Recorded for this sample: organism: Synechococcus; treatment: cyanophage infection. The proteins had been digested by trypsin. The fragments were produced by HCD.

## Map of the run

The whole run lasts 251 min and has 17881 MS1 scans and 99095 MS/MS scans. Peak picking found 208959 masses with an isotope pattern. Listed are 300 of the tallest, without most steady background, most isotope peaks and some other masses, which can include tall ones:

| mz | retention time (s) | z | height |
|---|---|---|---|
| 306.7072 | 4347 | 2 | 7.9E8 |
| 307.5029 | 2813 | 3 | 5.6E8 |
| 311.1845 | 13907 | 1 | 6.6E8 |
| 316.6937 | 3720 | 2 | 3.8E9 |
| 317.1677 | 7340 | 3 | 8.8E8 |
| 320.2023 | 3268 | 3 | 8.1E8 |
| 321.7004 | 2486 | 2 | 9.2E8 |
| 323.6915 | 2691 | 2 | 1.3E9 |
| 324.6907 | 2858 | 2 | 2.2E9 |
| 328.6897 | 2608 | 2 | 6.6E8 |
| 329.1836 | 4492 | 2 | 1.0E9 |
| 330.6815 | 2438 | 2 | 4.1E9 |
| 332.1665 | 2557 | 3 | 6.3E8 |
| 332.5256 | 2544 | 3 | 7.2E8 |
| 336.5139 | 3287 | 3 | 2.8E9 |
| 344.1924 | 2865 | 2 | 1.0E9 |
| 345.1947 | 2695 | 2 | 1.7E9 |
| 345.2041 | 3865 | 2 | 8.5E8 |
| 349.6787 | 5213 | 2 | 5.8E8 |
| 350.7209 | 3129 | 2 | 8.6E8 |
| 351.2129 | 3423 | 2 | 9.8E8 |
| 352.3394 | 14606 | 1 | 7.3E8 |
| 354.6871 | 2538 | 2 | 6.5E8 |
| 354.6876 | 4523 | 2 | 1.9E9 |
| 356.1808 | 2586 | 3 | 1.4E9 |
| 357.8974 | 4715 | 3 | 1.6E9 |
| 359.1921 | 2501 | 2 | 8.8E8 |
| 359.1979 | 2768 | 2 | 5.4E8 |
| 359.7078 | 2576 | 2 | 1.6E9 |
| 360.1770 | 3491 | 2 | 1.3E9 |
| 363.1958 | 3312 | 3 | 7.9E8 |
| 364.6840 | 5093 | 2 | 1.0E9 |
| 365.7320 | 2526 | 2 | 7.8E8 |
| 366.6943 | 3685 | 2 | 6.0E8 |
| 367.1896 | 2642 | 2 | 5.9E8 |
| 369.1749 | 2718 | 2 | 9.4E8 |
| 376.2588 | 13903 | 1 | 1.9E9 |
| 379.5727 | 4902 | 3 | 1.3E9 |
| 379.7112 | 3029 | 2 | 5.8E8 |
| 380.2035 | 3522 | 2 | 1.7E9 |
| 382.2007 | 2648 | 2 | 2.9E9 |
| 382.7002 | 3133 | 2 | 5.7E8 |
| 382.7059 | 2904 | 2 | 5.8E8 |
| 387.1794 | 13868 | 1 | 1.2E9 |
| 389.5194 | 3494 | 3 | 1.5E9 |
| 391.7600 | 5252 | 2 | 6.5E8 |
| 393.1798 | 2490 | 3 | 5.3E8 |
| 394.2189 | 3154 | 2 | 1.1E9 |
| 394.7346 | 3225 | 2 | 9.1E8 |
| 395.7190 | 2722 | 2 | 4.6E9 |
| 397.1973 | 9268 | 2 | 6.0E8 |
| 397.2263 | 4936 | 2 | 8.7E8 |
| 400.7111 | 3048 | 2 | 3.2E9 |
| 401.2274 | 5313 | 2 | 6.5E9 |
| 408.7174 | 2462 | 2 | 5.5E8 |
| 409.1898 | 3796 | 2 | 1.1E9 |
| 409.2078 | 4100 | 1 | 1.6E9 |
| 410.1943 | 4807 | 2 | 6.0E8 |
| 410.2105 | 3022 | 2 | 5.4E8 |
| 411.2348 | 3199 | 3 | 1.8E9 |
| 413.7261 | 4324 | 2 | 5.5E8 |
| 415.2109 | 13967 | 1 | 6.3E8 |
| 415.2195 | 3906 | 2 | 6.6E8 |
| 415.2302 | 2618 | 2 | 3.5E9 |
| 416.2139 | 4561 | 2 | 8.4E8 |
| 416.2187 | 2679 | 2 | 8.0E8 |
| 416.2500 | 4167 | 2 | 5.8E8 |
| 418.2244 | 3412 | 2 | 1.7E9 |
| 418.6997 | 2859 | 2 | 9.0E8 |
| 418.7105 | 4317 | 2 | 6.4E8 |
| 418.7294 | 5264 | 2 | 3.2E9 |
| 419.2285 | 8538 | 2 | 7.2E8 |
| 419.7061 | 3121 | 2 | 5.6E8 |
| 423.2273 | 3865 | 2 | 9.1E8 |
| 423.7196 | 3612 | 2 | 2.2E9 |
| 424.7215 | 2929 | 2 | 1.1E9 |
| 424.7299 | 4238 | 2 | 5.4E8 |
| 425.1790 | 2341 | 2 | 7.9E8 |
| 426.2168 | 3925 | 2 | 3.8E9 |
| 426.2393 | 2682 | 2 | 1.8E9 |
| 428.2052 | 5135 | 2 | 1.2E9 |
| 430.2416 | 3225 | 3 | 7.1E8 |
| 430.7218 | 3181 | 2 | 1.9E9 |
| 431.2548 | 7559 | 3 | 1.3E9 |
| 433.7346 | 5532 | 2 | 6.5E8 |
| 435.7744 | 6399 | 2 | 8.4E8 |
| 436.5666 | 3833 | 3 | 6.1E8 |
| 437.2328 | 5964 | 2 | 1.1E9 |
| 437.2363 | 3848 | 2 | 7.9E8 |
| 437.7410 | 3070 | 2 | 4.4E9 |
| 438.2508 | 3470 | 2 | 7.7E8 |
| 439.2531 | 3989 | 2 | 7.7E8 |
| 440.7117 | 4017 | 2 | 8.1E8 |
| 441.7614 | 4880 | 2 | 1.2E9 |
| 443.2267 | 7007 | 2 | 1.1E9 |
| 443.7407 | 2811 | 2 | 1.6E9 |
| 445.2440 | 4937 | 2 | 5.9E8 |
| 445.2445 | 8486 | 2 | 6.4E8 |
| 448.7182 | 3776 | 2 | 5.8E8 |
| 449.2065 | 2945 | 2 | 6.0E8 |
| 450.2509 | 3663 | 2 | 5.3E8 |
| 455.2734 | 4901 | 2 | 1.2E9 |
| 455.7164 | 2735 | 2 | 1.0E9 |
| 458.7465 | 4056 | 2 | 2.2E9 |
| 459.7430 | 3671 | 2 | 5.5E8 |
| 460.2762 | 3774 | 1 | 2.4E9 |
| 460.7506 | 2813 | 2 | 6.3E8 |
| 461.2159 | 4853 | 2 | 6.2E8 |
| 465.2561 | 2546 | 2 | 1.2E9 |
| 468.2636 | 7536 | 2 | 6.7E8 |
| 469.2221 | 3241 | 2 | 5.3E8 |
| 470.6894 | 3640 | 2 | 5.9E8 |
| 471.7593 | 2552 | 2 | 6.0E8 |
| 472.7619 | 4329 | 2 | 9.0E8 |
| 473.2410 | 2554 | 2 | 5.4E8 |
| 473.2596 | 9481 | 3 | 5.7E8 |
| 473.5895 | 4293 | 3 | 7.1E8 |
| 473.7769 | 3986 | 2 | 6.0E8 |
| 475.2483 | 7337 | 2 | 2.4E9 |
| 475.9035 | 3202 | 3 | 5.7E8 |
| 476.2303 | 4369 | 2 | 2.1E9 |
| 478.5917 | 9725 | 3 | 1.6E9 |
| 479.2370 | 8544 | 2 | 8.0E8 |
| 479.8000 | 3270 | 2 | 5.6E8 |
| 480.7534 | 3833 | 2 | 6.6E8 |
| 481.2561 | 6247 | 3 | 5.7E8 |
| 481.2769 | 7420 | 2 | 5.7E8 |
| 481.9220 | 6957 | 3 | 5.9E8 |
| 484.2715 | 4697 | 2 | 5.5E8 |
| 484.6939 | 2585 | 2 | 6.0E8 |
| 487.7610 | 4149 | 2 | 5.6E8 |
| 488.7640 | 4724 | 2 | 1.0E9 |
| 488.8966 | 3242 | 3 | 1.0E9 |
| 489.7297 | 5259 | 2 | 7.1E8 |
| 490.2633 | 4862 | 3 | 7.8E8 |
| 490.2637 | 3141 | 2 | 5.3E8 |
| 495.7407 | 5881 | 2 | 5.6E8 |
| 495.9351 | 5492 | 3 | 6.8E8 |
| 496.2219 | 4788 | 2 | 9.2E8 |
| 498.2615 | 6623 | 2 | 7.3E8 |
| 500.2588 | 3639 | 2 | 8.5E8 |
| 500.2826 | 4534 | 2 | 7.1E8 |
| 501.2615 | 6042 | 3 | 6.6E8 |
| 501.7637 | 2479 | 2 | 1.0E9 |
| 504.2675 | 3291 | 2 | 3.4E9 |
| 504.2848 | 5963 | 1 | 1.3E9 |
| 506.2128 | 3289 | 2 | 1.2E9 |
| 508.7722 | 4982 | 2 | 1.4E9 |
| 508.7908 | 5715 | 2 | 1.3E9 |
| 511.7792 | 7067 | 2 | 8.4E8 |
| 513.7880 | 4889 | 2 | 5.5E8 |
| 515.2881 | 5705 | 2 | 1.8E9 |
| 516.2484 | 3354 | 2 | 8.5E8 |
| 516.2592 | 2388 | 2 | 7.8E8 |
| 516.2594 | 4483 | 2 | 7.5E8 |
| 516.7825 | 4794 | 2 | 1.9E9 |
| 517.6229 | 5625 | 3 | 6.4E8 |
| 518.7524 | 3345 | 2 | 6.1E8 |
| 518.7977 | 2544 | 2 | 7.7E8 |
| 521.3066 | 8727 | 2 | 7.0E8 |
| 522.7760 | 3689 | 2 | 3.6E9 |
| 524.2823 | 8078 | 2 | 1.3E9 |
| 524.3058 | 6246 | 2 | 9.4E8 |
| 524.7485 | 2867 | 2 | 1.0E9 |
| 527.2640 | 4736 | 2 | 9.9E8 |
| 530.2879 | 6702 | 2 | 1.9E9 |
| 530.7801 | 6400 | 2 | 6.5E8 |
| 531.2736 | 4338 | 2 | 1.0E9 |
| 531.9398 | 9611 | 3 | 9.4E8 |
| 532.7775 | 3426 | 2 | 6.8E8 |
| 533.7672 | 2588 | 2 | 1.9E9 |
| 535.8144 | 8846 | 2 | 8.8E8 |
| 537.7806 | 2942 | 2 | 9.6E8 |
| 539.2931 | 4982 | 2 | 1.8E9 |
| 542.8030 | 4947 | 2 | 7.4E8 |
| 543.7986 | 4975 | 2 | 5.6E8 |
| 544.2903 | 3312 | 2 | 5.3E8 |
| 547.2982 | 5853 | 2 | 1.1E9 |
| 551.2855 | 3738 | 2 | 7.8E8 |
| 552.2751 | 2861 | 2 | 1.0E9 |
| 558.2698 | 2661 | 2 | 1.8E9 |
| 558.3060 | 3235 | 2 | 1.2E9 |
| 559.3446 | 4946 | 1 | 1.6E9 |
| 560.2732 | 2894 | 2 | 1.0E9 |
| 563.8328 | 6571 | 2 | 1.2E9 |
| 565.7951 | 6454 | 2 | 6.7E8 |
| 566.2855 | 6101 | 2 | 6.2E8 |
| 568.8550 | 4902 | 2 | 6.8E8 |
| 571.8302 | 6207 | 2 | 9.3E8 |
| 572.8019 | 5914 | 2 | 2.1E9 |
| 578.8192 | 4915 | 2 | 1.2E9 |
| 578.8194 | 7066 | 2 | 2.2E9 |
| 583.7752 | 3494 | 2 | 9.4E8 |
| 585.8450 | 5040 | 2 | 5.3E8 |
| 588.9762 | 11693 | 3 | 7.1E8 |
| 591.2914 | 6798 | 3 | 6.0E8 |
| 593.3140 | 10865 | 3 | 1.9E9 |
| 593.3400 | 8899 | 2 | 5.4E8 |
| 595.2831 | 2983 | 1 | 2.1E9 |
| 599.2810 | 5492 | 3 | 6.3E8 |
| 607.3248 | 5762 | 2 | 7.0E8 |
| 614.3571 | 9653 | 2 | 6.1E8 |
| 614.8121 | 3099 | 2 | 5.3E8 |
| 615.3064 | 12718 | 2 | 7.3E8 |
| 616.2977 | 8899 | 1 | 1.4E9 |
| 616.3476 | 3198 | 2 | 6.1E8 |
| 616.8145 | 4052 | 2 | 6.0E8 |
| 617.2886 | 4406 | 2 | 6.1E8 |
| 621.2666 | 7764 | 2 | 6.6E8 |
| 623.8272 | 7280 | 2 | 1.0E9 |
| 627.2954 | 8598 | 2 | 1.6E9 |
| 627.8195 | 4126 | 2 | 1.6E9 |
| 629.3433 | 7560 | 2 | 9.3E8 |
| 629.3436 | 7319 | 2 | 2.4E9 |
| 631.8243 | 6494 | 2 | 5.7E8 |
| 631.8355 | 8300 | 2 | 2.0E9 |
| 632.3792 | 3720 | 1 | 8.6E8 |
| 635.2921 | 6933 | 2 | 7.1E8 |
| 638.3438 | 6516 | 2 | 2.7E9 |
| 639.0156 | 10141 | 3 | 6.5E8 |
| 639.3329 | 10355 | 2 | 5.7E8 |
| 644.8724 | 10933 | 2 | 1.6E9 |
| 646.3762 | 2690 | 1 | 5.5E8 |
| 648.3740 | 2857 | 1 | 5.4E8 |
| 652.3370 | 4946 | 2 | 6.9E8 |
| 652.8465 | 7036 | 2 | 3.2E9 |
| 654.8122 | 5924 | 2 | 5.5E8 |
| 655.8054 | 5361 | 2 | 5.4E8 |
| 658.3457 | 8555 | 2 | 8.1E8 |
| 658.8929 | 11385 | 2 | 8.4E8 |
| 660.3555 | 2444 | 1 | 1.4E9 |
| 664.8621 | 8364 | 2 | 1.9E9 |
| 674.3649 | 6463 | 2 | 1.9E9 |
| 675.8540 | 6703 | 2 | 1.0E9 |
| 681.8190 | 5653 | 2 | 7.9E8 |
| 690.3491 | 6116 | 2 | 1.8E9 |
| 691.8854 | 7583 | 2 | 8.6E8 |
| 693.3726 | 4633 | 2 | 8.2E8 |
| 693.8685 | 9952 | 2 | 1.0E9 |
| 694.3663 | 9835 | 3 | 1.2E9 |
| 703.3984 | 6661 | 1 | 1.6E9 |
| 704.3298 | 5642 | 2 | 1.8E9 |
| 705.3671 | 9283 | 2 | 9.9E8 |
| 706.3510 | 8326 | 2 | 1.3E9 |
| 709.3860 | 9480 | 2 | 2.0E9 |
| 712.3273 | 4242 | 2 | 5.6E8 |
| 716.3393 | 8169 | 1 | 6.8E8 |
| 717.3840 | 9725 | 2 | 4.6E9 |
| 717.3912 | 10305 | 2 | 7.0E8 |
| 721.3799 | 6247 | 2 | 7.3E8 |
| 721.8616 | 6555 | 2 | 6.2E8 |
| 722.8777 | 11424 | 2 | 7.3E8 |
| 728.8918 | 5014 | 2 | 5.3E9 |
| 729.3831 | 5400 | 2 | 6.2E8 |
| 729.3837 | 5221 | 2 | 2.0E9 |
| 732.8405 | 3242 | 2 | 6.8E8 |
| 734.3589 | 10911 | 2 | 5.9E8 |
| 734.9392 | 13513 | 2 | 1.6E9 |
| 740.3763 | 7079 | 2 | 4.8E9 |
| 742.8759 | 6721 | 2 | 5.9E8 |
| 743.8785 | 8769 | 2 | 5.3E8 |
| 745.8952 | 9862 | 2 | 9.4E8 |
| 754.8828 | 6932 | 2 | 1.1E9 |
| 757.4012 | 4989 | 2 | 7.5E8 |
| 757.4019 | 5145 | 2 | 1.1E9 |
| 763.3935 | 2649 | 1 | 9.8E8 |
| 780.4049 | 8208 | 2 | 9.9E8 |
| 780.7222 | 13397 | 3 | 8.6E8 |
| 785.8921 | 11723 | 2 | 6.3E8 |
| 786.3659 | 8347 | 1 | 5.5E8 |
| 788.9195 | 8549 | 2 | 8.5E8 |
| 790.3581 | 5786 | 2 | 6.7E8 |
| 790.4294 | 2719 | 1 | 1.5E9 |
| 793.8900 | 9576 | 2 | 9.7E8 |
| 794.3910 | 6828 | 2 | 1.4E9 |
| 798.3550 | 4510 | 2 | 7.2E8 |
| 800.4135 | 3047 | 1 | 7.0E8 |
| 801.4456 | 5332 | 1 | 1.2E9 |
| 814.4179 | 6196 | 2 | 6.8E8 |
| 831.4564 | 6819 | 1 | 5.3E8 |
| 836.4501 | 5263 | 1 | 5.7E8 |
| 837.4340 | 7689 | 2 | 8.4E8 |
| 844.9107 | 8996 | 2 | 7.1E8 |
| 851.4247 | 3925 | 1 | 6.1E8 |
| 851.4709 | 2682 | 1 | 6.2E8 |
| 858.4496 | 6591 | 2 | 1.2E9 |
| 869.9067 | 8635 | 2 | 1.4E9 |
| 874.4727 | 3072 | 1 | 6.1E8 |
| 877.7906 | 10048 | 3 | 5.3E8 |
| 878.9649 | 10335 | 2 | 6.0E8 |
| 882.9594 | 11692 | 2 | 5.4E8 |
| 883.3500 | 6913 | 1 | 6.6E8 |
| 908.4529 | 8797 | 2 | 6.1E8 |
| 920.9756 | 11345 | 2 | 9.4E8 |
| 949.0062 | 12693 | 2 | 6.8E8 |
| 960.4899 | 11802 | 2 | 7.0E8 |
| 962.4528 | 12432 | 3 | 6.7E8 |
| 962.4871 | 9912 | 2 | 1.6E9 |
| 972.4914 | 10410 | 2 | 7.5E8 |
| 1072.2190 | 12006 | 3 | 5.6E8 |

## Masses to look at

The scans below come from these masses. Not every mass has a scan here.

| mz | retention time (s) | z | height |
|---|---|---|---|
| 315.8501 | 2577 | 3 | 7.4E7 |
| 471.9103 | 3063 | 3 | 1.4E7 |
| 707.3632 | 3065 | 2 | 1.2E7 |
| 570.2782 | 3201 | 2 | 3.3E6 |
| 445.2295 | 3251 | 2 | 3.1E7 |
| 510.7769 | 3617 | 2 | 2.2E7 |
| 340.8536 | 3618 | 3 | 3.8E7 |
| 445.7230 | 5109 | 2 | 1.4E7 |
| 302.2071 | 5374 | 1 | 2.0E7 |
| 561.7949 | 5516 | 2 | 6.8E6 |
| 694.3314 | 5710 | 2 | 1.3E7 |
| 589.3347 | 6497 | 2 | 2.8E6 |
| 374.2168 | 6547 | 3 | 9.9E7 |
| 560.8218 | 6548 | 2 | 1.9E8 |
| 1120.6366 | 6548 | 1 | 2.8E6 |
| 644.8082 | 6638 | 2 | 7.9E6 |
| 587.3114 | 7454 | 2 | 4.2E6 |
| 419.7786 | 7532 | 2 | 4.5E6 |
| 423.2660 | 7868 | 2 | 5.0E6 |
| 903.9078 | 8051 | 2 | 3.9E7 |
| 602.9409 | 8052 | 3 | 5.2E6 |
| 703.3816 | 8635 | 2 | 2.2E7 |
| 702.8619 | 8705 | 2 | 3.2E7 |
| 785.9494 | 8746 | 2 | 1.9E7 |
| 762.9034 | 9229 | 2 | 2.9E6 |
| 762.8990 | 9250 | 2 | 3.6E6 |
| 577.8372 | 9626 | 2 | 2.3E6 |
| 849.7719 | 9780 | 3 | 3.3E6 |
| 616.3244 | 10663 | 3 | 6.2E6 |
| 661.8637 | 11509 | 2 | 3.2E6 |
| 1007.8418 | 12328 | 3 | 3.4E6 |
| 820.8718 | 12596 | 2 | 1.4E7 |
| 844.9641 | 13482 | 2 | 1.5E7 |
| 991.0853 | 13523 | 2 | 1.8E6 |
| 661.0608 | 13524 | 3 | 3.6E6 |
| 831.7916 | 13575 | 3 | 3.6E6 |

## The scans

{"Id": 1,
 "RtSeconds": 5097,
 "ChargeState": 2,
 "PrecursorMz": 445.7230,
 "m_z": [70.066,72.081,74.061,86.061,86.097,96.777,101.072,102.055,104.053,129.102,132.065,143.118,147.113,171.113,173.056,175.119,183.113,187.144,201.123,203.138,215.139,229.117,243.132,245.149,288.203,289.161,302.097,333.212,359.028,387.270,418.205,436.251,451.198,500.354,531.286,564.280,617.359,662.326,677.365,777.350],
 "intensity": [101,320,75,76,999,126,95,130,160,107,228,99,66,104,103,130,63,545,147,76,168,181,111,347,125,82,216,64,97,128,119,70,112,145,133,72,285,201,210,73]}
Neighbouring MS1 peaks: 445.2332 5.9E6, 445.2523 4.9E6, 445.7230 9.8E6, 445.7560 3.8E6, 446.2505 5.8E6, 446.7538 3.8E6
Leading candidate: LDMIENR
Certainty: high
Marked peaks:
- y1, 175.12
- y2, 289.16
- y3, 418.21
- y4, 531.29
- y5, 662.33
- y6, 777.35
- b2, 229.12
- a2, 201.12
- L/I immonium, 86.10
- E immonium, 102.06
- M immonium, 104.05

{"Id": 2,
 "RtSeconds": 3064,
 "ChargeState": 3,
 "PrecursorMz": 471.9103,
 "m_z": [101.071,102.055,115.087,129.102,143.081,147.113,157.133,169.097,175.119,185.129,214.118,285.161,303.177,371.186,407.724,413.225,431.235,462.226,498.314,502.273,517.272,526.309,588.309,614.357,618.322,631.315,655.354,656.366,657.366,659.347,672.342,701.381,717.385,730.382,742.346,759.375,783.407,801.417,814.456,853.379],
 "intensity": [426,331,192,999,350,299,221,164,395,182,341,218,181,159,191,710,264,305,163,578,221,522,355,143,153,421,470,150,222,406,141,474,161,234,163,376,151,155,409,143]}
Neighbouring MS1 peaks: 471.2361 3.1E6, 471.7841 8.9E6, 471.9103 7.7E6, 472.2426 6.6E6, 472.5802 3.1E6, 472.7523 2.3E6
Leading candidate: RQQLEQEAQQR
Certainty: high
Marked peaks:
- y1, 175.12
- y2, 303.18
- y3, 431.24
- y4, 502.27
- y5, 631.32
- y6, 759.38
- b3, 413.23
- b4, 526.31
- b5, 655.35
- b6, 783.41
- y6-NH3, 742.35
- y6-H2O^2, 371.19
- a4, 498.31
- Q immonium, 101.07
- E immonium, 102.06

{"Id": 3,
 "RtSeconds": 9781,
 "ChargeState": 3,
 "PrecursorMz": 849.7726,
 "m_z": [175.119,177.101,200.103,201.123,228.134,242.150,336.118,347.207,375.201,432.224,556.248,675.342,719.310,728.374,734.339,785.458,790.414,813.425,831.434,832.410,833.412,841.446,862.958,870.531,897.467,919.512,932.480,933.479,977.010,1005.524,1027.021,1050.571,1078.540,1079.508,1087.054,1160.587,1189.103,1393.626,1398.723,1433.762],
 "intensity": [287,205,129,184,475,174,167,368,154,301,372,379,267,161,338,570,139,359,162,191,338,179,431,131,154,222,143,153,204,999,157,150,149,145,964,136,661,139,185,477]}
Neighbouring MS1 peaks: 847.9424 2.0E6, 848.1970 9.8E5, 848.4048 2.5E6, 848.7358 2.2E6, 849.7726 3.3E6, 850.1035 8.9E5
Leading candidate: AVGFYGDLVNINAYHQPGVEAGKK
Certainty: fairly high
Marked peaks:
- y8, 785.46
- y10, 1050.57
- y13, 1398.72
- y15^2, 813.43
- y16^2, 862.96
- y17^2, 919.51
- y18^2, 977.01
- y19^2, 1005.52
- y20^2, 1087.05
- y21^2, 1160.59
- y22^2, 1189.10
- b3, 228.13
- b4, 375.20
- y20-NH3^2, 1078.54
- a4, 347.21
- int(YGD), 336.12

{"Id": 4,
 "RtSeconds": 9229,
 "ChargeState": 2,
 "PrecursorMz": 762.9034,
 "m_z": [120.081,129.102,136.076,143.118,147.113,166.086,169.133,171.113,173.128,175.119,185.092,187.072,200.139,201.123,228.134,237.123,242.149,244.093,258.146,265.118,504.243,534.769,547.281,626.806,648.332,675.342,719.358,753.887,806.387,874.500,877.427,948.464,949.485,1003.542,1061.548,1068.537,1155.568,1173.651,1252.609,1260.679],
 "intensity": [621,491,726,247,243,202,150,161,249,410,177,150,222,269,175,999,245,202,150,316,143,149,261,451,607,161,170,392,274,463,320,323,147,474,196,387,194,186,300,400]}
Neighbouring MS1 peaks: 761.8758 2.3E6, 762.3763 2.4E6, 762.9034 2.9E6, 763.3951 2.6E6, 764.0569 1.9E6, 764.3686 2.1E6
Leading candidate: TYSGLELITSNAGAK
Certainty: fairly high
Marked peaks:
- y1, 147.11
- y6, 547.28
- y7, 648.33
- y9, 874.50
- y10, 1003.54
- y12, 1173.65
- y13, 1260.68
- b2, 265.12
- y1-H2O, 129.10
- y2-H2O, 200.14
- y2-NH3, 201.12
- y3-NH3, 258.15
- b5-H2O, 504.24
- a2, 237.12
- parent-H2O^2, 753.89
- int(GL-CO), 143.12
- int(GL), 171.11
- Y immonium, 136.08

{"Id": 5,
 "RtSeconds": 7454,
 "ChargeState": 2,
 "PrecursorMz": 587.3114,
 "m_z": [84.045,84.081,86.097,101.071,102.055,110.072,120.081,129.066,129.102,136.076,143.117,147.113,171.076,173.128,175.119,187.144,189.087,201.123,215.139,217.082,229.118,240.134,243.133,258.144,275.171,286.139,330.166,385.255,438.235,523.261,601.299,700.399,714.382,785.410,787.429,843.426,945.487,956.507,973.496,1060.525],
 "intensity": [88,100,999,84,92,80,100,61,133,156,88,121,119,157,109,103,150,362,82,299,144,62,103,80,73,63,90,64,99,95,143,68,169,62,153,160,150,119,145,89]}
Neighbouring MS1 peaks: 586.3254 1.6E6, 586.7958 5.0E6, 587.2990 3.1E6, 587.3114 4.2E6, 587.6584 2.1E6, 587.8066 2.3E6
Leading candidate: LSGESLSDLPR
Certainty: high
Marked peaks:
- y1, 175.12
- y3, 385.26
- y6, 700.40
- y7, 787.43
- y9, 973.50
- y10, 1060.53
- b2, 201.12
- b3, 258.14
- b3-H2O, 240.13
- a2, 173.13
- int(ES-CO), 189.09
- int(ES), 217.08
- int(DL), 229.12
- int(ESL), 330.17
- E-H2O immonium, 84.05
- L/I immonium, 86.10
- E immonium, 102.06

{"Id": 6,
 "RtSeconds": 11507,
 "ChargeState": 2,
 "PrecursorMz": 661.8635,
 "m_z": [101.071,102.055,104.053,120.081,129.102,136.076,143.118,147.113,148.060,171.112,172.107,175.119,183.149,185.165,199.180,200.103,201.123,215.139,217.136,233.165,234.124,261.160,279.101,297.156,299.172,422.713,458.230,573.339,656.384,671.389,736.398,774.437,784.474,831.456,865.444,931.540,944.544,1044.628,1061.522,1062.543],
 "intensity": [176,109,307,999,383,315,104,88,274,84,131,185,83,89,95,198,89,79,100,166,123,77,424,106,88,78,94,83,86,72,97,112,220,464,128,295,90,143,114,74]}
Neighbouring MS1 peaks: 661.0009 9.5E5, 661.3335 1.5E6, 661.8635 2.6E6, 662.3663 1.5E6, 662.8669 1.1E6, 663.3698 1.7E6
Leading candidate: FLKPAVAGFLME
Certainty: medium
Marked peaks:
- y1, 148.06
- y2, 279.10
- b2, 261.16
- b8, 784.47
- b9, 931.54
- b10, 1044.63
- a2, 233.17
- int(AV-CO), 143.12
- int(AV), 171.11
- int(AVAG), 299.17
- E immonium, 102.06
- M immonium, 104.05
- F immonium, 120.08

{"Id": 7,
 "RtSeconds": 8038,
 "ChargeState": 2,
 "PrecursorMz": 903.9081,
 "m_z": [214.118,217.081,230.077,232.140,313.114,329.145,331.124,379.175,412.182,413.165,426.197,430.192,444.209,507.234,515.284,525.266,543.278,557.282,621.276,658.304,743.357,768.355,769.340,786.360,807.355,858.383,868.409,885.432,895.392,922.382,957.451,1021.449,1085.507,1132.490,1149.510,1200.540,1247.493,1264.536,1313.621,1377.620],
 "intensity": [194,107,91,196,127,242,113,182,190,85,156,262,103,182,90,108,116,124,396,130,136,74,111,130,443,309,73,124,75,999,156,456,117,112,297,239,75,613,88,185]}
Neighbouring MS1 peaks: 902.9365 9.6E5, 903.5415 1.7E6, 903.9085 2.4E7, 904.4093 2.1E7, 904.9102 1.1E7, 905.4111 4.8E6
Leading candidate: VNDTLDQVDWNQM(ox)GR
Certainty: high
Marked peaks:
- y2, 232.14
- y3, 379.18
- y4, 507.23
- y5, 621.28
- y6, 807.36
- y7, 922.38
- y8, 1021.45
- y9, 1149.51
- y10, 1264.54
- y11, 1377.62
- b2, 214.12
- b3, 329.15
- b4, 430.19
- b5, 543.28
- b6, 658.30
- b7, 786.36
- b8, 885.43
- y5-CH4SO, 557.28
- y6-CH4SO, 743.36
- y7-CH4SO, 858.38
- y8-CH4SO, 957.45
- y9-CH4SO, 1085.51
- y9-NH3, 1132.49
- y10-CH4SO, 1200.54
- y11-CH4SO, 1313.62
- b4-H2O, 412.18
- b4-NH3, 413.17
- b5-H2O, 525.27
- b7-H2O, 768.36
- b7-NH3, 769.34
- b8-NH3, 868.41
- a5, 515.28
- parent-NH3^2, 895.39
- int(DT), 217.08
- int(ND), 230.08
- int(NDT-H2O), 313.11
- int(NDT), 331.12
- int(NDTL), 444.21

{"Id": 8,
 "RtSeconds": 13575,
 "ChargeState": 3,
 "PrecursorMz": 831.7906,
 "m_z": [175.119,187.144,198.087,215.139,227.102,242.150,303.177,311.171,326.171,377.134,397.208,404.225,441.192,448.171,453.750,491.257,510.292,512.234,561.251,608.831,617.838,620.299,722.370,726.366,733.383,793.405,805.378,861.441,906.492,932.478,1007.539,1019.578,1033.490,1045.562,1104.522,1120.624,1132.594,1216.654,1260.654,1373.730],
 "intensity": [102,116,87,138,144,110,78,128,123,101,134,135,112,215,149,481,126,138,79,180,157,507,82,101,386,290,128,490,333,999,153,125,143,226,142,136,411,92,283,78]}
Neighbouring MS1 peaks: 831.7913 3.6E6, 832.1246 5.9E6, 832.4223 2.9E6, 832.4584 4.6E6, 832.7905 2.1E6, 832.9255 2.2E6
Leading candidate: LTPEVDAPLALLQSIAQLESTQR
Certainty: high
Marked peaks:
- y1, 175.12
- y2, 303.18
- y3, 404.23
- y4, 491.26
- y5, 620.30
- y6, 733.38
- y7, 861.44
- y8, 932.48
- y9, 1045.56
- y10, 1132.59
- y11, 1260.65
- y12, 1373.73
- b2, 215.14
- b7, 726.37
- b10, 1007.54
- b11, 1120.62
- a2, 187.14
- int(PE), 227.10
- int(LQ), 242.15
- int(PEV), 326.17
- int(DAPL), 397.21
- int(PEVDA), 512.23

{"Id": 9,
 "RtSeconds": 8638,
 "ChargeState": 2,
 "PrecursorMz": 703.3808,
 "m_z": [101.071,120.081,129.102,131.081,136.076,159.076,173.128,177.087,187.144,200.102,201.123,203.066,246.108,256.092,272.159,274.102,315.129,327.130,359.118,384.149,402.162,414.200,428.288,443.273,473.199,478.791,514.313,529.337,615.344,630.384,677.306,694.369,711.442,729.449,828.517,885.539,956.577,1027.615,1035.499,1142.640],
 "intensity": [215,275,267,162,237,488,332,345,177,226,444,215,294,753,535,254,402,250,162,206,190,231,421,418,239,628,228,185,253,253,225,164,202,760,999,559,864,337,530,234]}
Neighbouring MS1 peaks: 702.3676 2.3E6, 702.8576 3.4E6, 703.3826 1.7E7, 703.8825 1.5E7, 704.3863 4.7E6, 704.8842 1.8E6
Leading candidate: KSVITTVVGAADSAS
Certainty: high
Marked peaks:
- y2, 177.09
- y8, 677.31
- b4, 428.29
- b5, 529.34
- b6, 630.38
- b7, 729.45
- b8, 828.52
- b9, 885.54
- b9^2, 443.27
- b10, 956.58
- b10^2, 478.79
- b11, 1027.62
- b11^2, 514.31
- b12, 1142.64
- b13^2, 615.34
- y2-H2O, 159.08
- y3-H2O, 246.11
- b7-H2O, 711.44
- parent-H2O^2, 694.37
- int(TV-CO), 173.13
- int(GAA), 200.10
- int(TV), 201.12
- int(DS), 203.07
- int(ADS-H2O), 256.09
- int(ADS), 274.10
- int(GAAD), 315.13

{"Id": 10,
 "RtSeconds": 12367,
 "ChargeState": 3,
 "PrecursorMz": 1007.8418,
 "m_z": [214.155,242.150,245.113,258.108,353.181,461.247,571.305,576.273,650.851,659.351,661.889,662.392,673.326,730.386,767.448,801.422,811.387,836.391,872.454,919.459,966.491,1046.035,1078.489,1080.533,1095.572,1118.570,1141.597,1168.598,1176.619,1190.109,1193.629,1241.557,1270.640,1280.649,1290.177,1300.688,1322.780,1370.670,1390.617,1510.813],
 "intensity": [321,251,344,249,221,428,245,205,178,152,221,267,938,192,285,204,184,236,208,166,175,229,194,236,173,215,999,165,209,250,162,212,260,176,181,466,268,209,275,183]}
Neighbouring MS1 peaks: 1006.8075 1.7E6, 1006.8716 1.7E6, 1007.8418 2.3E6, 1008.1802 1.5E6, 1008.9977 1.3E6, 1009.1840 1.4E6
Leading candidate: AASGHTGSLGLQLSWDGLEPTAAAAAAAEAAR
Certainty: fairly high
Marked peaks:
- y7, 659.35
- y8, 730.39
- y9, 801.42
- y10, 872.45
- y13, 1141.60
- y13^2, 571.31
- y14, 1270.64
- b12, 1080.53
- b13, 1193.63
- b14, 1280.65
- y24-NH3^2, 1168.60
- b13-NH3, 1176.62
- b17-NH3^2, 811.39

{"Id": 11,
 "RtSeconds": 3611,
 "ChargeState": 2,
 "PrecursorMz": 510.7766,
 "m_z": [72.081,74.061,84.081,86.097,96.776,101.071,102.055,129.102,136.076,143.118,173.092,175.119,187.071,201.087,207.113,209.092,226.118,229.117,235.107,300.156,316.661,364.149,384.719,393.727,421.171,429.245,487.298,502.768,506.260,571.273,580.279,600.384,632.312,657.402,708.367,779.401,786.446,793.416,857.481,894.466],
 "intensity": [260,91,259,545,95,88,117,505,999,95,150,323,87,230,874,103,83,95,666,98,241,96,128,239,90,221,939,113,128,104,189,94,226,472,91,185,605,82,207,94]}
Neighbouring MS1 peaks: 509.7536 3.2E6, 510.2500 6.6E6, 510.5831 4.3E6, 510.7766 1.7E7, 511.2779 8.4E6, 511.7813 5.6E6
Leading candidate: YAEGLPSKR
Certainty: high
Marked peaks:
- y1, 175.12
- y4, 487.30
- y5, 600.38
- y6, 657.40
- y7, 786.45
- y7^2, 393.73
- y8, 857.48
- y8^2, 429.25
- b2, 235.11
- b3, 364.15
- b4, 421.17
- y7-H2O^2, 384.72
- a2, 207.11
- int(AE-CO), 173.09
- int(EG), 187.07
- int(AE), 201.09
- int(EGL), 300.16
- K-NH3 immonium, 84.08
- L/I immonium, 86.10
- E immonium, 102.06
- Y immonium, 136.08

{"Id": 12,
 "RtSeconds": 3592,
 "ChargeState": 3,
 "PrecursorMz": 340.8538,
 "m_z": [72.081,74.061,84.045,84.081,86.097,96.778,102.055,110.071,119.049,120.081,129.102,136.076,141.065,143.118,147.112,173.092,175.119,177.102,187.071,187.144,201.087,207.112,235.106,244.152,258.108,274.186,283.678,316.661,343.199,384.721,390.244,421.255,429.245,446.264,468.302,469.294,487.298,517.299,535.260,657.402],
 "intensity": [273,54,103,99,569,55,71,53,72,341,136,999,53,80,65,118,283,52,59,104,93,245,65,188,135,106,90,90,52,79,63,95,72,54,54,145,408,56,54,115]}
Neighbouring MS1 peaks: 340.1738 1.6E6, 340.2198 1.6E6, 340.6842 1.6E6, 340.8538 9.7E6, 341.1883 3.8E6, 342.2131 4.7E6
The same neutral mass as scan 11, in a different charge state and at about the same time. The peaks in common include that scan's b2, y1, y4, y6 and y8^2.
Leading candidate: YAEGLPSKR
Certainty: high
Marked peaks:
- y1, 175.12
- y3, 390.24
- y4, 487.30
- y4^2, 244.15
- y6, 657.40
- y8^2, 429.25
- b2, 235.11
- y7-H2O^2, 384.72
- a2, 207.11
- int(AE-CO), 173.09
- int(EG), 187.07
- int(AE), 201.09
- int(AEG), 258.11
- E-H2O immonium, 84.05
- K-NH3 immonium, 84.08
- L/I immonium, 86.10
- E immonium, 102.06
- Y immonium, 136.08

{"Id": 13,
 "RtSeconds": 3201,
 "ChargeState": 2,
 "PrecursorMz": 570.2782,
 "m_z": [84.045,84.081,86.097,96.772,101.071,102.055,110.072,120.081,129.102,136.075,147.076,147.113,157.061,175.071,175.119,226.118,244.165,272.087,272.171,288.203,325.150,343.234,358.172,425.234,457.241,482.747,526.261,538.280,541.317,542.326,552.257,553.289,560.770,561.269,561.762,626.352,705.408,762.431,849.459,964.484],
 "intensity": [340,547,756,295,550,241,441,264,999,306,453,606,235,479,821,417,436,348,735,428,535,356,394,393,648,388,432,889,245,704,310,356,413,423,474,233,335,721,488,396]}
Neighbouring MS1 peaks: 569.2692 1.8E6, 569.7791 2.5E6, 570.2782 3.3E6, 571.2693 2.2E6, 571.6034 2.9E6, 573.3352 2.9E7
Leading candidate: SSDSGSAMLKR isolated at M+1
Certainty: high
Marked peaks:
- y1, 175.12
- y6, 705.41
- y7, 762.43
- y8, 849.46
- y8^2, 425.23
- y9, 964.48
- y9^2, 482.75
- y10^2, 526.26
- b2, 175.07
- b2-H2O, 157.06
- b3-H2O, 272.09
- a2, 147.08
- parent-H2O^2, 560.77
- parent-NH3^2, 561.27
- K-NH3 immonium, 84.08
- L/I immonium, 86.10

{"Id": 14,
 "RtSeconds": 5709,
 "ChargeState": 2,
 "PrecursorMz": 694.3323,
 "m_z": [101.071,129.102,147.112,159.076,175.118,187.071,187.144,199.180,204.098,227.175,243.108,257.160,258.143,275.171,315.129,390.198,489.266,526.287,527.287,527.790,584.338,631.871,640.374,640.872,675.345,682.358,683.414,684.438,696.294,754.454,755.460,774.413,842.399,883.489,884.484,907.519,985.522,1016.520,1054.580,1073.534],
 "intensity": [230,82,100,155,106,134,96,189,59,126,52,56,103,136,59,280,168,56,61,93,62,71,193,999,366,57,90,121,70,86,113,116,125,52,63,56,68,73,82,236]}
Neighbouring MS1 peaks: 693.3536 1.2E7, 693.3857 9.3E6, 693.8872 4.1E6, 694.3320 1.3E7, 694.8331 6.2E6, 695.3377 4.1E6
Leading candidate: DAQGNQVWVDQK
Certainty: high
Marked peaks:
- y1, 147.11
- y2, 275.17
- y3, 390.20
- y4, 489.27
- y5, 675.35
- y6, 774.41
- y8, 1016.52
- y9, 1073.53
- b2, 187.07
- b3, 315.13
- y1-H2O, 129.10
- y2-H2O, 257.16
- y2-NH3, 258.14
- b7-NH3, 696.29
- a2, 159.08
- Q immonium, 101.07

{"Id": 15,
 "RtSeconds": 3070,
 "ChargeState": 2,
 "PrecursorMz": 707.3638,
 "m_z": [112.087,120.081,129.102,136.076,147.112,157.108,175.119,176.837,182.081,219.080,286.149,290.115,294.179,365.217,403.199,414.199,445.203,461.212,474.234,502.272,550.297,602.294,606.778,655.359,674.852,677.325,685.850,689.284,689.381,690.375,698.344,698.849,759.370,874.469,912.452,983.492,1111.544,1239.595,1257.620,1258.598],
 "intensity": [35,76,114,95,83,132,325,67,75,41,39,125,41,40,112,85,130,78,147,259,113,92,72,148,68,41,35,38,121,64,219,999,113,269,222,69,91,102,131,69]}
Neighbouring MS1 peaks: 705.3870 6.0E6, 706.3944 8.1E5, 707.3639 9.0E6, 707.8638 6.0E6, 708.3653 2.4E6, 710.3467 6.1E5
Same neutral mass as scan 2, in a different charge state and at about the same time. Recurring here: scan 2's b5, y1, y4 and y6.
Leading candidate: RQQLEQEAQQR
Certainty: high
Marked peaks:
- y1, 175.12
- y4, 502.27
- y6, 759.37
- y10, 1257.62
- b5, 655.36
- b7, 912.45
- b8, 983.49
- b9, 1111.54
- b10, 1239.60
- y1-H2O, 157.11
- y2-NH3, 286.15
- parent-NH3^2, 698.85
- R-NH3 immonium, 112.09

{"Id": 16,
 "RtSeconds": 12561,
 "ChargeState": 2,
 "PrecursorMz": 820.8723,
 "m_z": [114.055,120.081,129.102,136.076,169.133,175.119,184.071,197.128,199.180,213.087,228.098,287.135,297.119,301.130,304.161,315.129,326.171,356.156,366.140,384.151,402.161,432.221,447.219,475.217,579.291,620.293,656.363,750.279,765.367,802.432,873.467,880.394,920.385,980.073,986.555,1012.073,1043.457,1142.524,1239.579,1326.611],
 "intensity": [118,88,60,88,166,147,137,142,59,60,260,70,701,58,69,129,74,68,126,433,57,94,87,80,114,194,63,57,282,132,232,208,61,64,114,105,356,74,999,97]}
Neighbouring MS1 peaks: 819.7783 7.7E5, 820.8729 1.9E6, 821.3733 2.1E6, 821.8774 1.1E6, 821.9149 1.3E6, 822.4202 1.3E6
Leading candidate: (ac)-ANSSPVYDWFQER
Certainty: high
Marked peaks:
- y1, 175.12
- y2, 304.16
- y3, 432.22
- y4, 579.29
- y5, 765.37
- y6, 880.39
- y7, 1043.46
- y8, 1142.52
- y9, 1239.58
- y9^2, 620.29
- y10, 1326.61
- b1, 114.06
- b2, 228.10
- b3, 315.13
- b4, 402.16
- b3-H2O, 297.12
- b4-H2O, 384.15
- a3, 287.14
- int(PV-CO), 169.13
- int(PV), 197.13
- int(PVYD), 475.22
- F immonium, 120.08
- Y immonium, 136.08

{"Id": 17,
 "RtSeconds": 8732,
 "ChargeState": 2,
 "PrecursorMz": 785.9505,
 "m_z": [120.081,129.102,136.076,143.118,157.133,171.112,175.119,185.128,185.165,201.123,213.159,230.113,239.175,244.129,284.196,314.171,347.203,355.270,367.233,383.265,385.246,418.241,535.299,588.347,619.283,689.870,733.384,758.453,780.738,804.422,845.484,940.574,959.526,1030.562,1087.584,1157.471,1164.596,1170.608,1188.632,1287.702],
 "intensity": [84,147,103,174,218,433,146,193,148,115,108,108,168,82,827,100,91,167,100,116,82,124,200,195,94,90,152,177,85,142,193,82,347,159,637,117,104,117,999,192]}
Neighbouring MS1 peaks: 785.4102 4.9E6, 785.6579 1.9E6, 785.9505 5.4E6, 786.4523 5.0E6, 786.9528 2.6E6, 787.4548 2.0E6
Leading candidate: VALVTGANSGLGLATAR
Certainty: high
Marked peaks:
- y1, 175.12
- y3, 347.20
- y4, 418.24
- y6, 588.35
- y8, 758.45
- y9, 845.48
- y10, 959.53
- y11, 1030.56
- y12, 1087.58
- y13, 1188.63
- y14, 1287.70
- b2, 171.11
- b3, 284.20
- b4, 383.27
- a2, 143.12
- a4, 355.27
- int(AL-CO), 157.13
- int(AL), 185.13
- int(LV-CO), 185.17
- int(VT), 201.12
- int(LV), 213.16
- int(TGA), 230.11
- int(ATA), 244.13
- int(ALVT), 385.25

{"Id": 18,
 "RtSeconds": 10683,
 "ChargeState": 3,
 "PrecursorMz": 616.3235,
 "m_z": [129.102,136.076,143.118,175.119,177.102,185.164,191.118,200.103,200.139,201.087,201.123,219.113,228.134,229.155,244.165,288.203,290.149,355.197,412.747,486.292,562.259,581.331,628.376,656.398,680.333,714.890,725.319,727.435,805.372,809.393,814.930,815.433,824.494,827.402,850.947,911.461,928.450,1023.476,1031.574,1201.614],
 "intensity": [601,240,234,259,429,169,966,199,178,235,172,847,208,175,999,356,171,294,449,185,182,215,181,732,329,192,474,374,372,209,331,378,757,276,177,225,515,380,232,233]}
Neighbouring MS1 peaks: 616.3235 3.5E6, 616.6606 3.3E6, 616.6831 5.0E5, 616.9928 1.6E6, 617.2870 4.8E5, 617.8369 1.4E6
Leading candidate: FAAEVKDFDPAGLIEPK
Certainty: high
Marked peaks:
- y2, 244.17
- y4, 486.29
- y6, 656.40
- y7, 727.44
- y8, 824.49
- y8^2, 412.75
- y11, 1201.61
- y13^2, 714.89
- y15^2, 814.93
- b2, 219.11
- b3, 290.15
- b9, 1023.48
- y1-H2O, 129.10
- y3-H2O, 355.20
- a2, 191.12
- int(AE), 201.09
- int(PAGLIE), 581.33
- y15^2 iso1, 815.43

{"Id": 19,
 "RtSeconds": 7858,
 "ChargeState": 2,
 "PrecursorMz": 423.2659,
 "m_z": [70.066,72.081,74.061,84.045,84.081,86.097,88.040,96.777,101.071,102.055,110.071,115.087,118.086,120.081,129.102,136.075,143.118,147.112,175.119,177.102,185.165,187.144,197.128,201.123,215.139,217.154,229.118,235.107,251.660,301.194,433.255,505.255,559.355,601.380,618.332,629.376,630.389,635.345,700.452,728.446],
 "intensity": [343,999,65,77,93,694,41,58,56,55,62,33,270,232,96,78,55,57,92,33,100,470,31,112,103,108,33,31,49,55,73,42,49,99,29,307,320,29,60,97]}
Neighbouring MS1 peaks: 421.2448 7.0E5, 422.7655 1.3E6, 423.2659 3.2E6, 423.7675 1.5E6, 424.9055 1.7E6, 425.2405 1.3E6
Leading candidate: no reliable match

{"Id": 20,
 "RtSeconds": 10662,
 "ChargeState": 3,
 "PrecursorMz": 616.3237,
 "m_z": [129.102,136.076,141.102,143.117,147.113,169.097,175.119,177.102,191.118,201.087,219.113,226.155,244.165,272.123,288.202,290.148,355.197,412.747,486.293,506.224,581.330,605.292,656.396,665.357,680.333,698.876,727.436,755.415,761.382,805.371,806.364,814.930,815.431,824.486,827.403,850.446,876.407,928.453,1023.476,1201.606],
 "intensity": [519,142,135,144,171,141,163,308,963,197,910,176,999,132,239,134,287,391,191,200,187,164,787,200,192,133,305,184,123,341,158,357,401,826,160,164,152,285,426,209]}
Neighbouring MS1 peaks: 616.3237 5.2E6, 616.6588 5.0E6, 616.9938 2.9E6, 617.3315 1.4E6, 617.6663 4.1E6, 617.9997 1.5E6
The same precursor as scan 18 and at about the same time. Recurring here: scan 18's y2, y4, y6, y7, y8, y8^2, y11 and y15^2.
Leading candidate: FAAEVKDFDPAGLIEPK
Certainty: high
Marked peaks:
- y1, 147.11
- y2, 244.17
- y4, 486.29
- y6, 656.40
- y7, 727.44
- y8, 824.49
- y8^2, 412.75
- y11, 1201.61
- y12^2, 665.36
- y15^2, 814.93
- y16^2, 850.45
- b2, 219.11
- b3, 290.15
- b7, 761.38
- b9, 1023.48
- y1-H2O, 129.10
- y2-H2O, 226.16
- y3-H2O, 355.20
- a2, 191.12
- int(PA-CO), 141.10
- int(PA), 169.10
- int(AE), 201.09
- int(AAE), 272.12
- int(KDFD), 506.22
- int(PAGLIE), 581.33
- y15^2 iso1, 815.43

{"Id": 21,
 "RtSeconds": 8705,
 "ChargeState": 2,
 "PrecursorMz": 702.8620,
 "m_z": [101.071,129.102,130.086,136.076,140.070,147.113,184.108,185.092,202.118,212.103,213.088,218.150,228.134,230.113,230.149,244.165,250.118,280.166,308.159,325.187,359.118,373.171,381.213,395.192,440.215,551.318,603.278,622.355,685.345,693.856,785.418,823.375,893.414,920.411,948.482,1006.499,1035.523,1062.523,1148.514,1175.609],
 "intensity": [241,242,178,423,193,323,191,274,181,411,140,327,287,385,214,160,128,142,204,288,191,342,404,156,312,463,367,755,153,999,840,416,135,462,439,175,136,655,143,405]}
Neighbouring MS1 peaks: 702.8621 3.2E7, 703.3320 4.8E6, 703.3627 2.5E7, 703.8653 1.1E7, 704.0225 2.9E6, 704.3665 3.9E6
Leading candidate: QTINYYAGLYAK
Certainty: high
Marked peaks:
- y1, 147.11
- y2, 218.15
- y3, 381.21
- y5, 551.32
- y6, 622.36
- y7, 785.42
- y8, 948.48
- y9, 1062.52
- y10, 1175.61
- b2, 230.11
- y1-H2O, 129.10
- y1-NH3, 130.09
- b2-H2O, 212.10
- b2-NH3, 213.09
- b3-H2O, 325.19
- b4-NH3, 440.22
- b5-NH3, 603.28
- b8-H2O, 893.41
- b9-H2O, 1006.50
- a1, 101.07
- a2, 202.12
- parent-H2O^2, 693.86
- int(IN), 228.13
- Y immonium, 136.08

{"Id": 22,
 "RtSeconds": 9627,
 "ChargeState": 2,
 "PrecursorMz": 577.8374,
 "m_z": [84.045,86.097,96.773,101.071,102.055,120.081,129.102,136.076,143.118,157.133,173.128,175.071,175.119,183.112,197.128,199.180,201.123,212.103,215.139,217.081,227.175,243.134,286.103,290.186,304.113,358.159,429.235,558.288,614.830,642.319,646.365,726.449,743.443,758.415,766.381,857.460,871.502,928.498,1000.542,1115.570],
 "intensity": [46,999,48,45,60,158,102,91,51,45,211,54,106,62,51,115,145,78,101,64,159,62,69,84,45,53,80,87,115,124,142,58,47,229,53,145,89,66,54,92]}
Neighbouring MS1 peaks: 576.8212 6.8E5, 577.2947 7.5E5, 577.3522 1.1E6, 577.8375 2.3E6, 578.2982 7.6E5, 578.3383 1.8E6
Leading candidate: LLAPNPFAGVR
Certainty: fairly high
Marked peaks:
- y1, 175.12
- y6, 646.37
- y8, 857.46
- y8^2, 429.24
- y9, 928.50
- b2, 227.18
- a2, 199.18
- int(PN), 212.10
- L/I immonium, 86.10
- F immonium, 120.08

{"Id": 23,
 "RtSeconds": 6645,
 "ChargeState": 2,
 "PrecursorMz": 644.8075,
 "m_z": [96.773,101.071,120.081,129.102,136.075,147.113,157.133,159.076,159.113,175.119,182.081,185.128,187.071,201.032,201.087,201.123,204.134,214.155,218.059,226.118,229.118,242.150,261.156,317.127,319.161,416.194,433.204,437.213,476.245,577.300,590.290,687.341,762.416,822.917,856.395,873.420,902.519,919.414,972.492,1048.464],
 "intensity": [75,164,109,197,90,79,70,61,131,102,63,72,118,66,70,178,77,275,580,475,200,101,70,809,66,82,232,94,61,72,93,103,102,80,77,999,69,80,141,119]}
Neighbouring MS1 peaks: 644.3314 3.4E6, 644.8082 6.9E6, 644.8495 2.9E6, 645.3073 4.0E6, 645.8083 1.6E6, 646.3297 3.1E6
Leading candidate: GC(cam)VVPWNSGANK
Certainty: high
Marked peaks:
- y1, 147.11
- y2, 261.16
- y5, 476.25
- y6, 590.29
- y8, 873.42
- y8^2, 437.21
- y9, 972.49
- b2, 218.06
- b3, 317.13
- b4, 416.19
- y1-H2O, 129.10
- y8-NH3, 856.40

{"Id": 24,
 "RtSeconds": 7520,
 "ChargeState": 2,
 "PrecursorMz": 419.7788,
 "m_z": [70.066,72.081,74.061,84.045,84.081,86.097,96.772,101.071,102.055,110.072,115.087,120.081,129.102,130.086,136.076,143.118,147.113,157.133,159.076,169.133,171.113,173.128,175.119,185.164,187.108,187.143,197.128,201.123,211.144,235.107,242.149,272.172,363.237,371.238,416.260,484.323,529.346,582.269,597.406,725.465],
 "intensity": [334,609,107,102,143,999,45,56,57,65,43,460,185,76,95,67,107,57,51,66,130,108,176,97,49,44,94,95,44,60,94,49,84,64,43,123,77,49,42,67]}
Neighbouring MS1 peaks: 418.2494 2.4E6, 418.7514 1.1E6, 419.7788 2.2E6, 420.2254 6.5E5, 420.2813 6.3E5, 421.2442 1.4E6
Leading candidate: LGALLVPR
Certainty: high
Marked peaks:
- y1, 175.12
- y2, 272.17
- y3, 371.24
- y4, 484.32
- y5, 597.41
- y7, 725.47
- y7^2, 363.24
- b2, 171.11
- b3, 242.15
- a2, 143.12
- int(VP-CO), 169.13
- int(VP), 197.13
- P immonium, 70.07
- V immonium, 72.08
- L/I immonium, 86.10

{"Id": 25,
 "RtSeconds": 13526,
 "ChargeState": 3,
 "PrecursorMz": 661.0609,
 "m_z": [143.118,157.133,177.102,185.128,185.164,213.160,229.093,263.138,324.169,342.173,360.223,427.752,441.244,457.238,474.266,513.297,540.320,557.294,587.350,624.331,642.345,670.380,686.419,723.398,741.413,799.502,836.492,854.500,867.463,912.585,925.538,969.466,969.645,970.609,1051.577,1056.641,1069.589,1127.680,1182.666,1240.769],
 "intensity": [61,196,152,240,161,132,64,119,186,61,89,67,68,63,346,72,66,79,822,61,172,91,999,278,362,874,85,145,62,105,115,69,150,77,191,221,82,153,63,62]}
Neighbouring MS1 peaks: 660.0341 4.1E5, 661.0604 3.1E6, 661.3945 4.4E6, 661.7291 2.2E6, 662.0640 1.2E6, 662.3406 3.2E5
Leading candidate: LATGAVEVLASGIIVLNNVK
Certainty: high
Marked peaks:
- y3, 360.22
- y4, 474.27
- y5, 587.35
- y6, 686.42
- y7, 799.50
- y8, 912.59
- y10, 1056.64
- y11, 1127.68
- y12, 1240.77
- b2, 185.13
- b6, 513.30
- b7, 642.35
- b8, 741.41
- b9, 854.50
- b10, 925.54
- b12, 1069.59
- b13, 1182.67
- y4-NH3, 457.24
- b7-H2O, 624.33
- b8-H2O, 723.40
- b9-H2O, 836.49
- b12-H2O, 1051.58
- a2, 157.13
- int(VL-CO), 185.16
- int(VL), 213.16
- int(NN), 229.09
- int(VLNN), 441.24

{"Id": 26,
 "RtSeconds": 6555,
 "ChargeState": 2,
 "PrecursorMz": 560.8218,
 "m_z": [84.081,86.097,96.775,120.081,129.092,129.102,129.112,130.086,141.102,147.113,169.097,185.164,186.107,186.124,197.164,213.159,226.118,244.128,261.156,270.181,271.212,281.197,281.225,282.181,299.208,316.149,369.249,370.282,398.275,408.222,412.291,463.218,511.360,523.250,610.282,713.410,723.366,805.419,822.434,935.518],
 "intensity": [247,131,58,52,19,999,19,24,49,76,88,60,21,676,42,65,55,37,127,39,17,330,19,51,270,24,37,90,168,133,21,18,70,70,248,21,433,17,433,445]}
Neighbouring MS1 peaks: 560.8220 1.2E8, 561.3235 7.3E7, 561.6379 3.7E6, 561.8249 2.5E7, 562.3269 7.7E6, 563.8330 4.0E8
Leading candidate: GKLVLSDFNK
Certainty: high
Marked peaks:
- y1, 147.11
- y2, 261.16
- y3, 408.22
- y4, 523.25
- y5, 610.28
- y6, 723.37
- y7, 822.43
- y8, 935.52
- b2, 186.12
- b3, 299.21
- b4, 398.28
- b5, 511.36
- y1-H2O, 129.10
- y1-NH3, 130.09
- y2-NH3, 244.13
- b2-NH3, 169.10
- b3-H2O, 281.20
- b3-NH3, 282.18
- a3, 271.21
- a4, 370.28
- int(LV-CO), 185.16
- int(LV), 213.16
- int(LSD), 316.15
- int(LSDF), 463.22
- K-NH3 immonium, 84.08
- L/I immonium, 86.10
- F immonium, 120.08

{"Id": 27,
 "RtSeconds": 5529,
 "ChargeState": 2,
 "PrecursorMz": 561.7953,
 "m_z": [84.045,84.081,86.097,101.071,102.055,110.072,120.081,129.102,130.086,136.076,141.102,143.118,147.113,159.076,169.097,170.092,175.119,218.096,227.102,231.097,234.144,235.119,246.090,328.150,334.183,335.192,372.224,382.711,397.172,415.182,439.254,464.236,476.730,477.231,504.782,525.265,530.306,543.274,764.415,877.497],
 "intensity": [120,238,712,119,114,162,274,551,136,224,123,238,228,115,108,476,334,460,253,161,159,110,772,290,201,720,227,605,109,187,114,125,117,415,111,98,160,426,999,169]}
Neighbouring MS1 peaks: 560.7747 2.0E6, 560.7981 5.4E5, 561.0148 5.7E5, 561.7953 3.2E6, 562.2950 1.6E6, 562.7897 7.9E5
Leading candidate: (cam)-GMLPHNALGR
Certainty: low
Alternative assignments: GM(cam)LPHNALGR - very low
The site of the modification is ambiguous.
Marked peaks for the first candidate:
- y1, 175.12
- y5, 530.31
- y6^2, 334.18
- y7, 764.42
- y7^2, 382.71
- y8, 877.50
- y8^2, 439.25
- b2, 246.09
- a2, 218.10
- int(PH), 235.12
- L/I immonium, 86.10
- H immonium, 110.07

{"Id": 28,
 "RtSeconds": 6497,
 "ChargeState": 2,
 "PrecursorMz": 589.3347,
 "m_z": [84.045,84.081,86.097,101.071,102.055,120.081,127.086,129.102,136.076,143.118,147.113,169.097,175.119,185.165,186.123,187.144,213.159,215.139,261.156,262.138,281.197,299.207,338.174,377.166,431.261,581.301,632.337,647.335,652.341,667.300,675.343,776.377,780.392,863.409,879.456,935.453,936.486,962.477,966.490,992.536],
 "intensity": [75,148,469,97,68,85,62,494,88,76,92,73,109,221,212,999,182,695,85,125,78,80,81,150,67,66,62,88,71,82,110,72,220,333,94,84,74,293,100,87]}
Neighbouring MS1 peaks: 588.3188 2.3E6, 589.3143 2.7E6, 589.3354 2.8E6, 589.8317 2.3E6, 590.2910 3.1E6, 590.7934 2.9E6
Relative to scan 26, this peptide measures about 57.03 Da heavier. Shared peaks include scan 26's b2, b3, y1 and y2. Shifted by that mass: that scan's y5 to 667.30, y6 to 780.39, y7 to 879.46, y8 to 992.54.
Leading candidate: GKLVLSD(cam)FNK
Certainty: medium
Marked peaks:
- y1, 147.11
- y2, 261.16
- y5, 667.30
- y6, 780.39
- y7, 879.46
- y8, 992.54
- b2, 186.12
- b3, 299.21
- y1-H2O, 129.10
- b2-NH3, 169.10
- b3-H2O, 281.20
- K-NH3 immonium, 84.08
- L/I immonium, 86.10
- F immonium, 120.08

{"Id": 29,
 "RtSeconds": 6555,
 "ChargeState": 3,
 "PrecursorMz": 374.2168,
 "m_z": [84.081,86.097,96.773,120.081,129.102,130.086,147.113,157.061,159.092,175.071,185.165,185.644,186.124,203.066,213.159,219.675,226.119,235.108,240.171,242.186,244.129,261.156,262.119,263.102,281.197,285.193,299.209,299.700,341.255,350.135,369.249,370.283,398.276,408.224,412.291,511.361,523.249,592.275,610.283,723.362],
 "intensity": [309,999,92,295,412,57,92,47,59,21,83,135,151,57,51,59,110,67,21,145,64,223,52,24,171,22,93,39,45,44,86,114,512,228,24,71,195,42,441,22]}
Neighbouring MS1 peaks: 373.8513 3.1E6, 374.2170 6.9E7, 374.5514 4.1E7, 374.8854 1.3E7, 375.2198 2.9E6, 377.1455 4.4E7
Same neutral mass as scan 26, in a different charge state and at about the same time. Shared peaks include scan 26's b4, b5, y1, y2, y3, y4, y5 and y6.
Leading candidate: GKLVLSDFNK
Certainty: high
Marked peaks:
- y1, 147.11
- y2, 261.16
- y3, 408.22
- y4, 523.25
- y5, 610.28
- y6, 723.36
- b2, 186.12
- b3, 299.21
- b4, 398.28
- b5, 511.36
- b6^2, 299.70
- y1-H2O, 129.10
- y1-NH3, 130.09
- y2-NH3, 244.13
- y5-H2O, 592.28
- b3-H2O, 281.20
- a4, 370.28
- int(SD-CO), 175.07
- int(LV-CO), 185.17
- int(SD), 203.07
- int(LV), 213.16
- int(DF-CO), 235.11
- int(KL), 242.19
- int(FN), 262.12
- int(DF), 263.10
- int(KLV), 341.26
- int(SDF), 350.14
- K-NH3 immonium, 84.08
- L/I immonium, 86.10
- F immonium, 120.08

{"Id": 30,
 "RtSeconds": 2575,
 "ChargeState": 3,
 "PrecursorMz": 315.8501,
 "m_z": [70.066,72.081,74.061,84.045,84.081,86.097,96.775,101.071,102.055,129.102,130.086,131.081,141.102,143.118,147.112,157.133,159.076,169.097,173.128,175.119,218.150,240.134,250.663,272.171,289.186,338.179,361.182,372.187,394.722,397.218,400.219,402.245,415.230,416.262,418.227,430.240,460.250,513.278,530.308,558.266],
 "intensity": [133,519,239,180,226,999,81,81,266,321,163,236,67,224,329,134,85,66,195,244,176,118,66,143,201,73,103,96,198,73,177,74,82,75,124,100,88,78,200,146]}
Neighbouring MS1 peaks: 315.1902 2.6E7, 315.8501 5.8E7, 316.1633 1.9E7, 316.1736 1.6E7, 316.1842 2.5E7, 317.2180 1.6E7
Leading candidate: (cam)-AKASLEAAK
Certainty: low
Alternative assignments: AK(cam)ASLEAAK - very low
The site of the modification is ambiguous.
Marked peaks for the first candidate:
- y1, 147.11
- y1^2, 74.06
- y2, 218.15
- y3, 289.19
- y4, 418.23
- b4, 415.23
- b8^2, 400.22
- y1-H2O, 129.10
- y1-NH3, 130.09
- b2-NH3, 240.13
- b4-H2O, 397.22
- a1, 101.07
- E-H2O immonium, 84.05
- K-NH3 immonium, 84.08
- L/I immonium, 86.10
- E immonium, 102.06

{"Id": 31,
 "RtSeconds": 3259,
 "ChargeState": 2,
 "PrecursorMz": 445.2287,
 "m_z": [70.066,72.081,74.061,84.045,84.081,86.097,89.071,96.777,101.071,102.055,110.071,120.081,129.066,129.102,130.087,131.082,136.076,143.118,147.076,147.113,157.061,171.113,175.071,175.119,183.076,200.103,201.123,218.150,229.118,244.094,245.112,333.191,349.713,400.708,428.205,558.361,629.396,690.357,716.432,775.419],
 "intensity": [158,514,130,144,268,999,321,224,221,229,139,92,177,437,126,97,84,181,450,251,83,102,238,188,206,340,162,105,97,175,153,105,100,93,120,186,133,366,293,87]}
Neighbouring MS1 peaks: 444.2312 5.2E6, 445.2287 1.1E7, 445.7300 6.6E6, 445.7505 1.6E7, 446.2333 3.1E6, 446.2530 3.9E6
Leading candidate: AQANATWK
Certainty: fairly high
Marked peaks:
- y1, 147.11
- y2, 333.19
- y6, 690.36
- b2, 200.10
- y1-H2O, 129.10
- y1-NH3, 130.09
- y7-H2O^2, 400.71
- b2-NH3, 183.08
- T immonium, 74.06
- Q-NH3 immonium, 84.05
- K-NH3 immonium, 84.08
- Q immonium, 101.07

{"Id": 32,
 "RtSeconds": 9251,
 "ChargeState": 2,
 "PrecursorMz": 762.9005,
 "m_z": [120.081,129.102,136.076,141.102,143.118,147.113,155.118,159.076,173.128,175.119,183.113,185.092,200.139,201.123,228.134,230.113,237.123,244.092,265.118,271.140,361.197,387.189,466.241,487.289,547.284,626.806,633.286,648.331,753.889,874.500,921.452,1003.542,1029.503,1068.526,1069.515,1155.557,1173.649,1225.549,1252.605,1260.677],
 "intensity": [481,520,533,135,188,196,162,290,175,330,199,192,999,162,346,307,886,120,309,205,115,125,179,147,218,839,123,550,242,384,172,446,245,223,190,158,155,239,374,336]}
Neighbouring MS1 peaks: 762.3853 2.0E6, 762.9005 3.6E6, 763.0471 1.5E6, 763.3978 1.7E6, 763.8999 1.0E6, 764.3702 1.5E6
Same precursor as scan 4 and at about the same time. Shared peaks include scan 4's b2, y1, y6, y7, y9, y10, y12 and y13.
Leading candidate: TYSGLELITSNAGAK
Certainty: high
Marked peaks:
- y1, 147.11
- y6, 547.28
- y7, 648.33
- y9, 874.50
- y10, 1003.54
- y12, 1173.65
- y13, 1260.68
- b2, 265.12
- y1-H2O, 129.10
- y2-H2O, 200.14
- y2-NH3, 201.12
- b6-H2O, 633.29
- a2, 237.12
- parent-H2O^2, 753.89
- int(SGLE), 387.19
- Y immonium, 136.08

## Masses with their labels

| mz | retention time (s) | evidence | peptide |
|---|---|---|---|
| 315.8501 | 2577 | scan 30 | (cam)-AKASLEAAK (uncertain) |
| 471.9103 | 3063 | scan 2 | RQQLEQEAQQR |
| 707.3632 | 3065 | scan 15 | RQQLEQEAQQR |
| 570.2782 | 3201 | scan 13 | SSDSGSAMLKR isolated at M+1 |
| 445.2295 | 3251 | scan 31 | AQANATWK |
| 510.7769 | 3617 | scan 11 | YAEGLPSKR |
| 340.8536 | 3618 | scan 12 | YAEGLPSKR |
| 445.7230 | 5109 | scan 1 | LDMIENR |
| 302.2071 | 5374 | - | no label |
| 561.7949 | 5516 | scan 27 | (cam)-GMLPHNALGR (uncertain) |
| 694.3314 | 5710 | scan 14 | DAQGNQVWVDQK |
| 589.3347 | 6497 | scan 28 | GKLVLSD(cam)FNK (uncertain) |
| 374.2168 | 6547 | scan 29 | GKLVLSDFNK |
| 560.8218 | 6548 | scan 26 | GKLVLSDFNK |
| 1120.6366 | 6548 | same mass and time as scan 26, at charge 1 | GKLVLSDFNK |
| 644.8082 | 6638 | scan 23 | GC(cam)VVPWNSGANK |
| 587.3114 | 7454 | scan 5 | LSGESLSDLPR |
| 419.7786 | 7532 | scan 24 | LGALLVPR |
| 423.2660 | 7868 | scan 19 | no label |
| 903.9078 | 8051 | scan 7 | VNDTLDQVDWNQM(ox)GR |
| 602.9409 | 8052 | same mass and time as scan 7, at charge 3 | VNDTLDQVDWNQM(ox)GR |
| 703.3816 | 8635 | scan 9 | KSVITTVVGAADSAS |
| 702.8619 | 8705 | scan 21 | QTINYYAGLYAK |
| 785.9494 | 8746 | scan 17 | VALVTGANSGLGLATAR |
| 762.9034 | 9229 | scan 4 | TYSGLELITSNAGAK |
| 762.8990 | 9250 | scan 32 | TYSGLELITSNAGAK |
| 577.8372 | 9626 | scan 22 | LLAPNPFAGVR |
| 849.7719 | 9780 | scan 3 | AVGFYGDLVNINAYHQPGVEAGKK |
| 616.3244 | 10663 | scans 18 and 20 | FAAEVKDFDPAGLIEPK |
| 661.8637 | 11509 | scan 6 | FLKPAVAGFLME (uncertain) |
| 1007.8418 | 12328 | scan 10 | AASGHTGSLGLQLSWDGLEPTAAAAAAAEAAR |
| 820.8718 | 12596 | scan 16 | (ac)-ANSSPVYDWFQER |
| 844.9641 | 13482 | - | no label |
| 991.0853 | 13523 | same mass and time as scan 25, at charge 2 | LATGAVEVLASGIIVLNNVK |
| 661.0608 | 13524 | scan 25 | LATGAVEVLASGIIVLNNVK |
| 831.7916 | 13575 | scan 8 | LTPEVDAPLALLQSIAQLESTQR |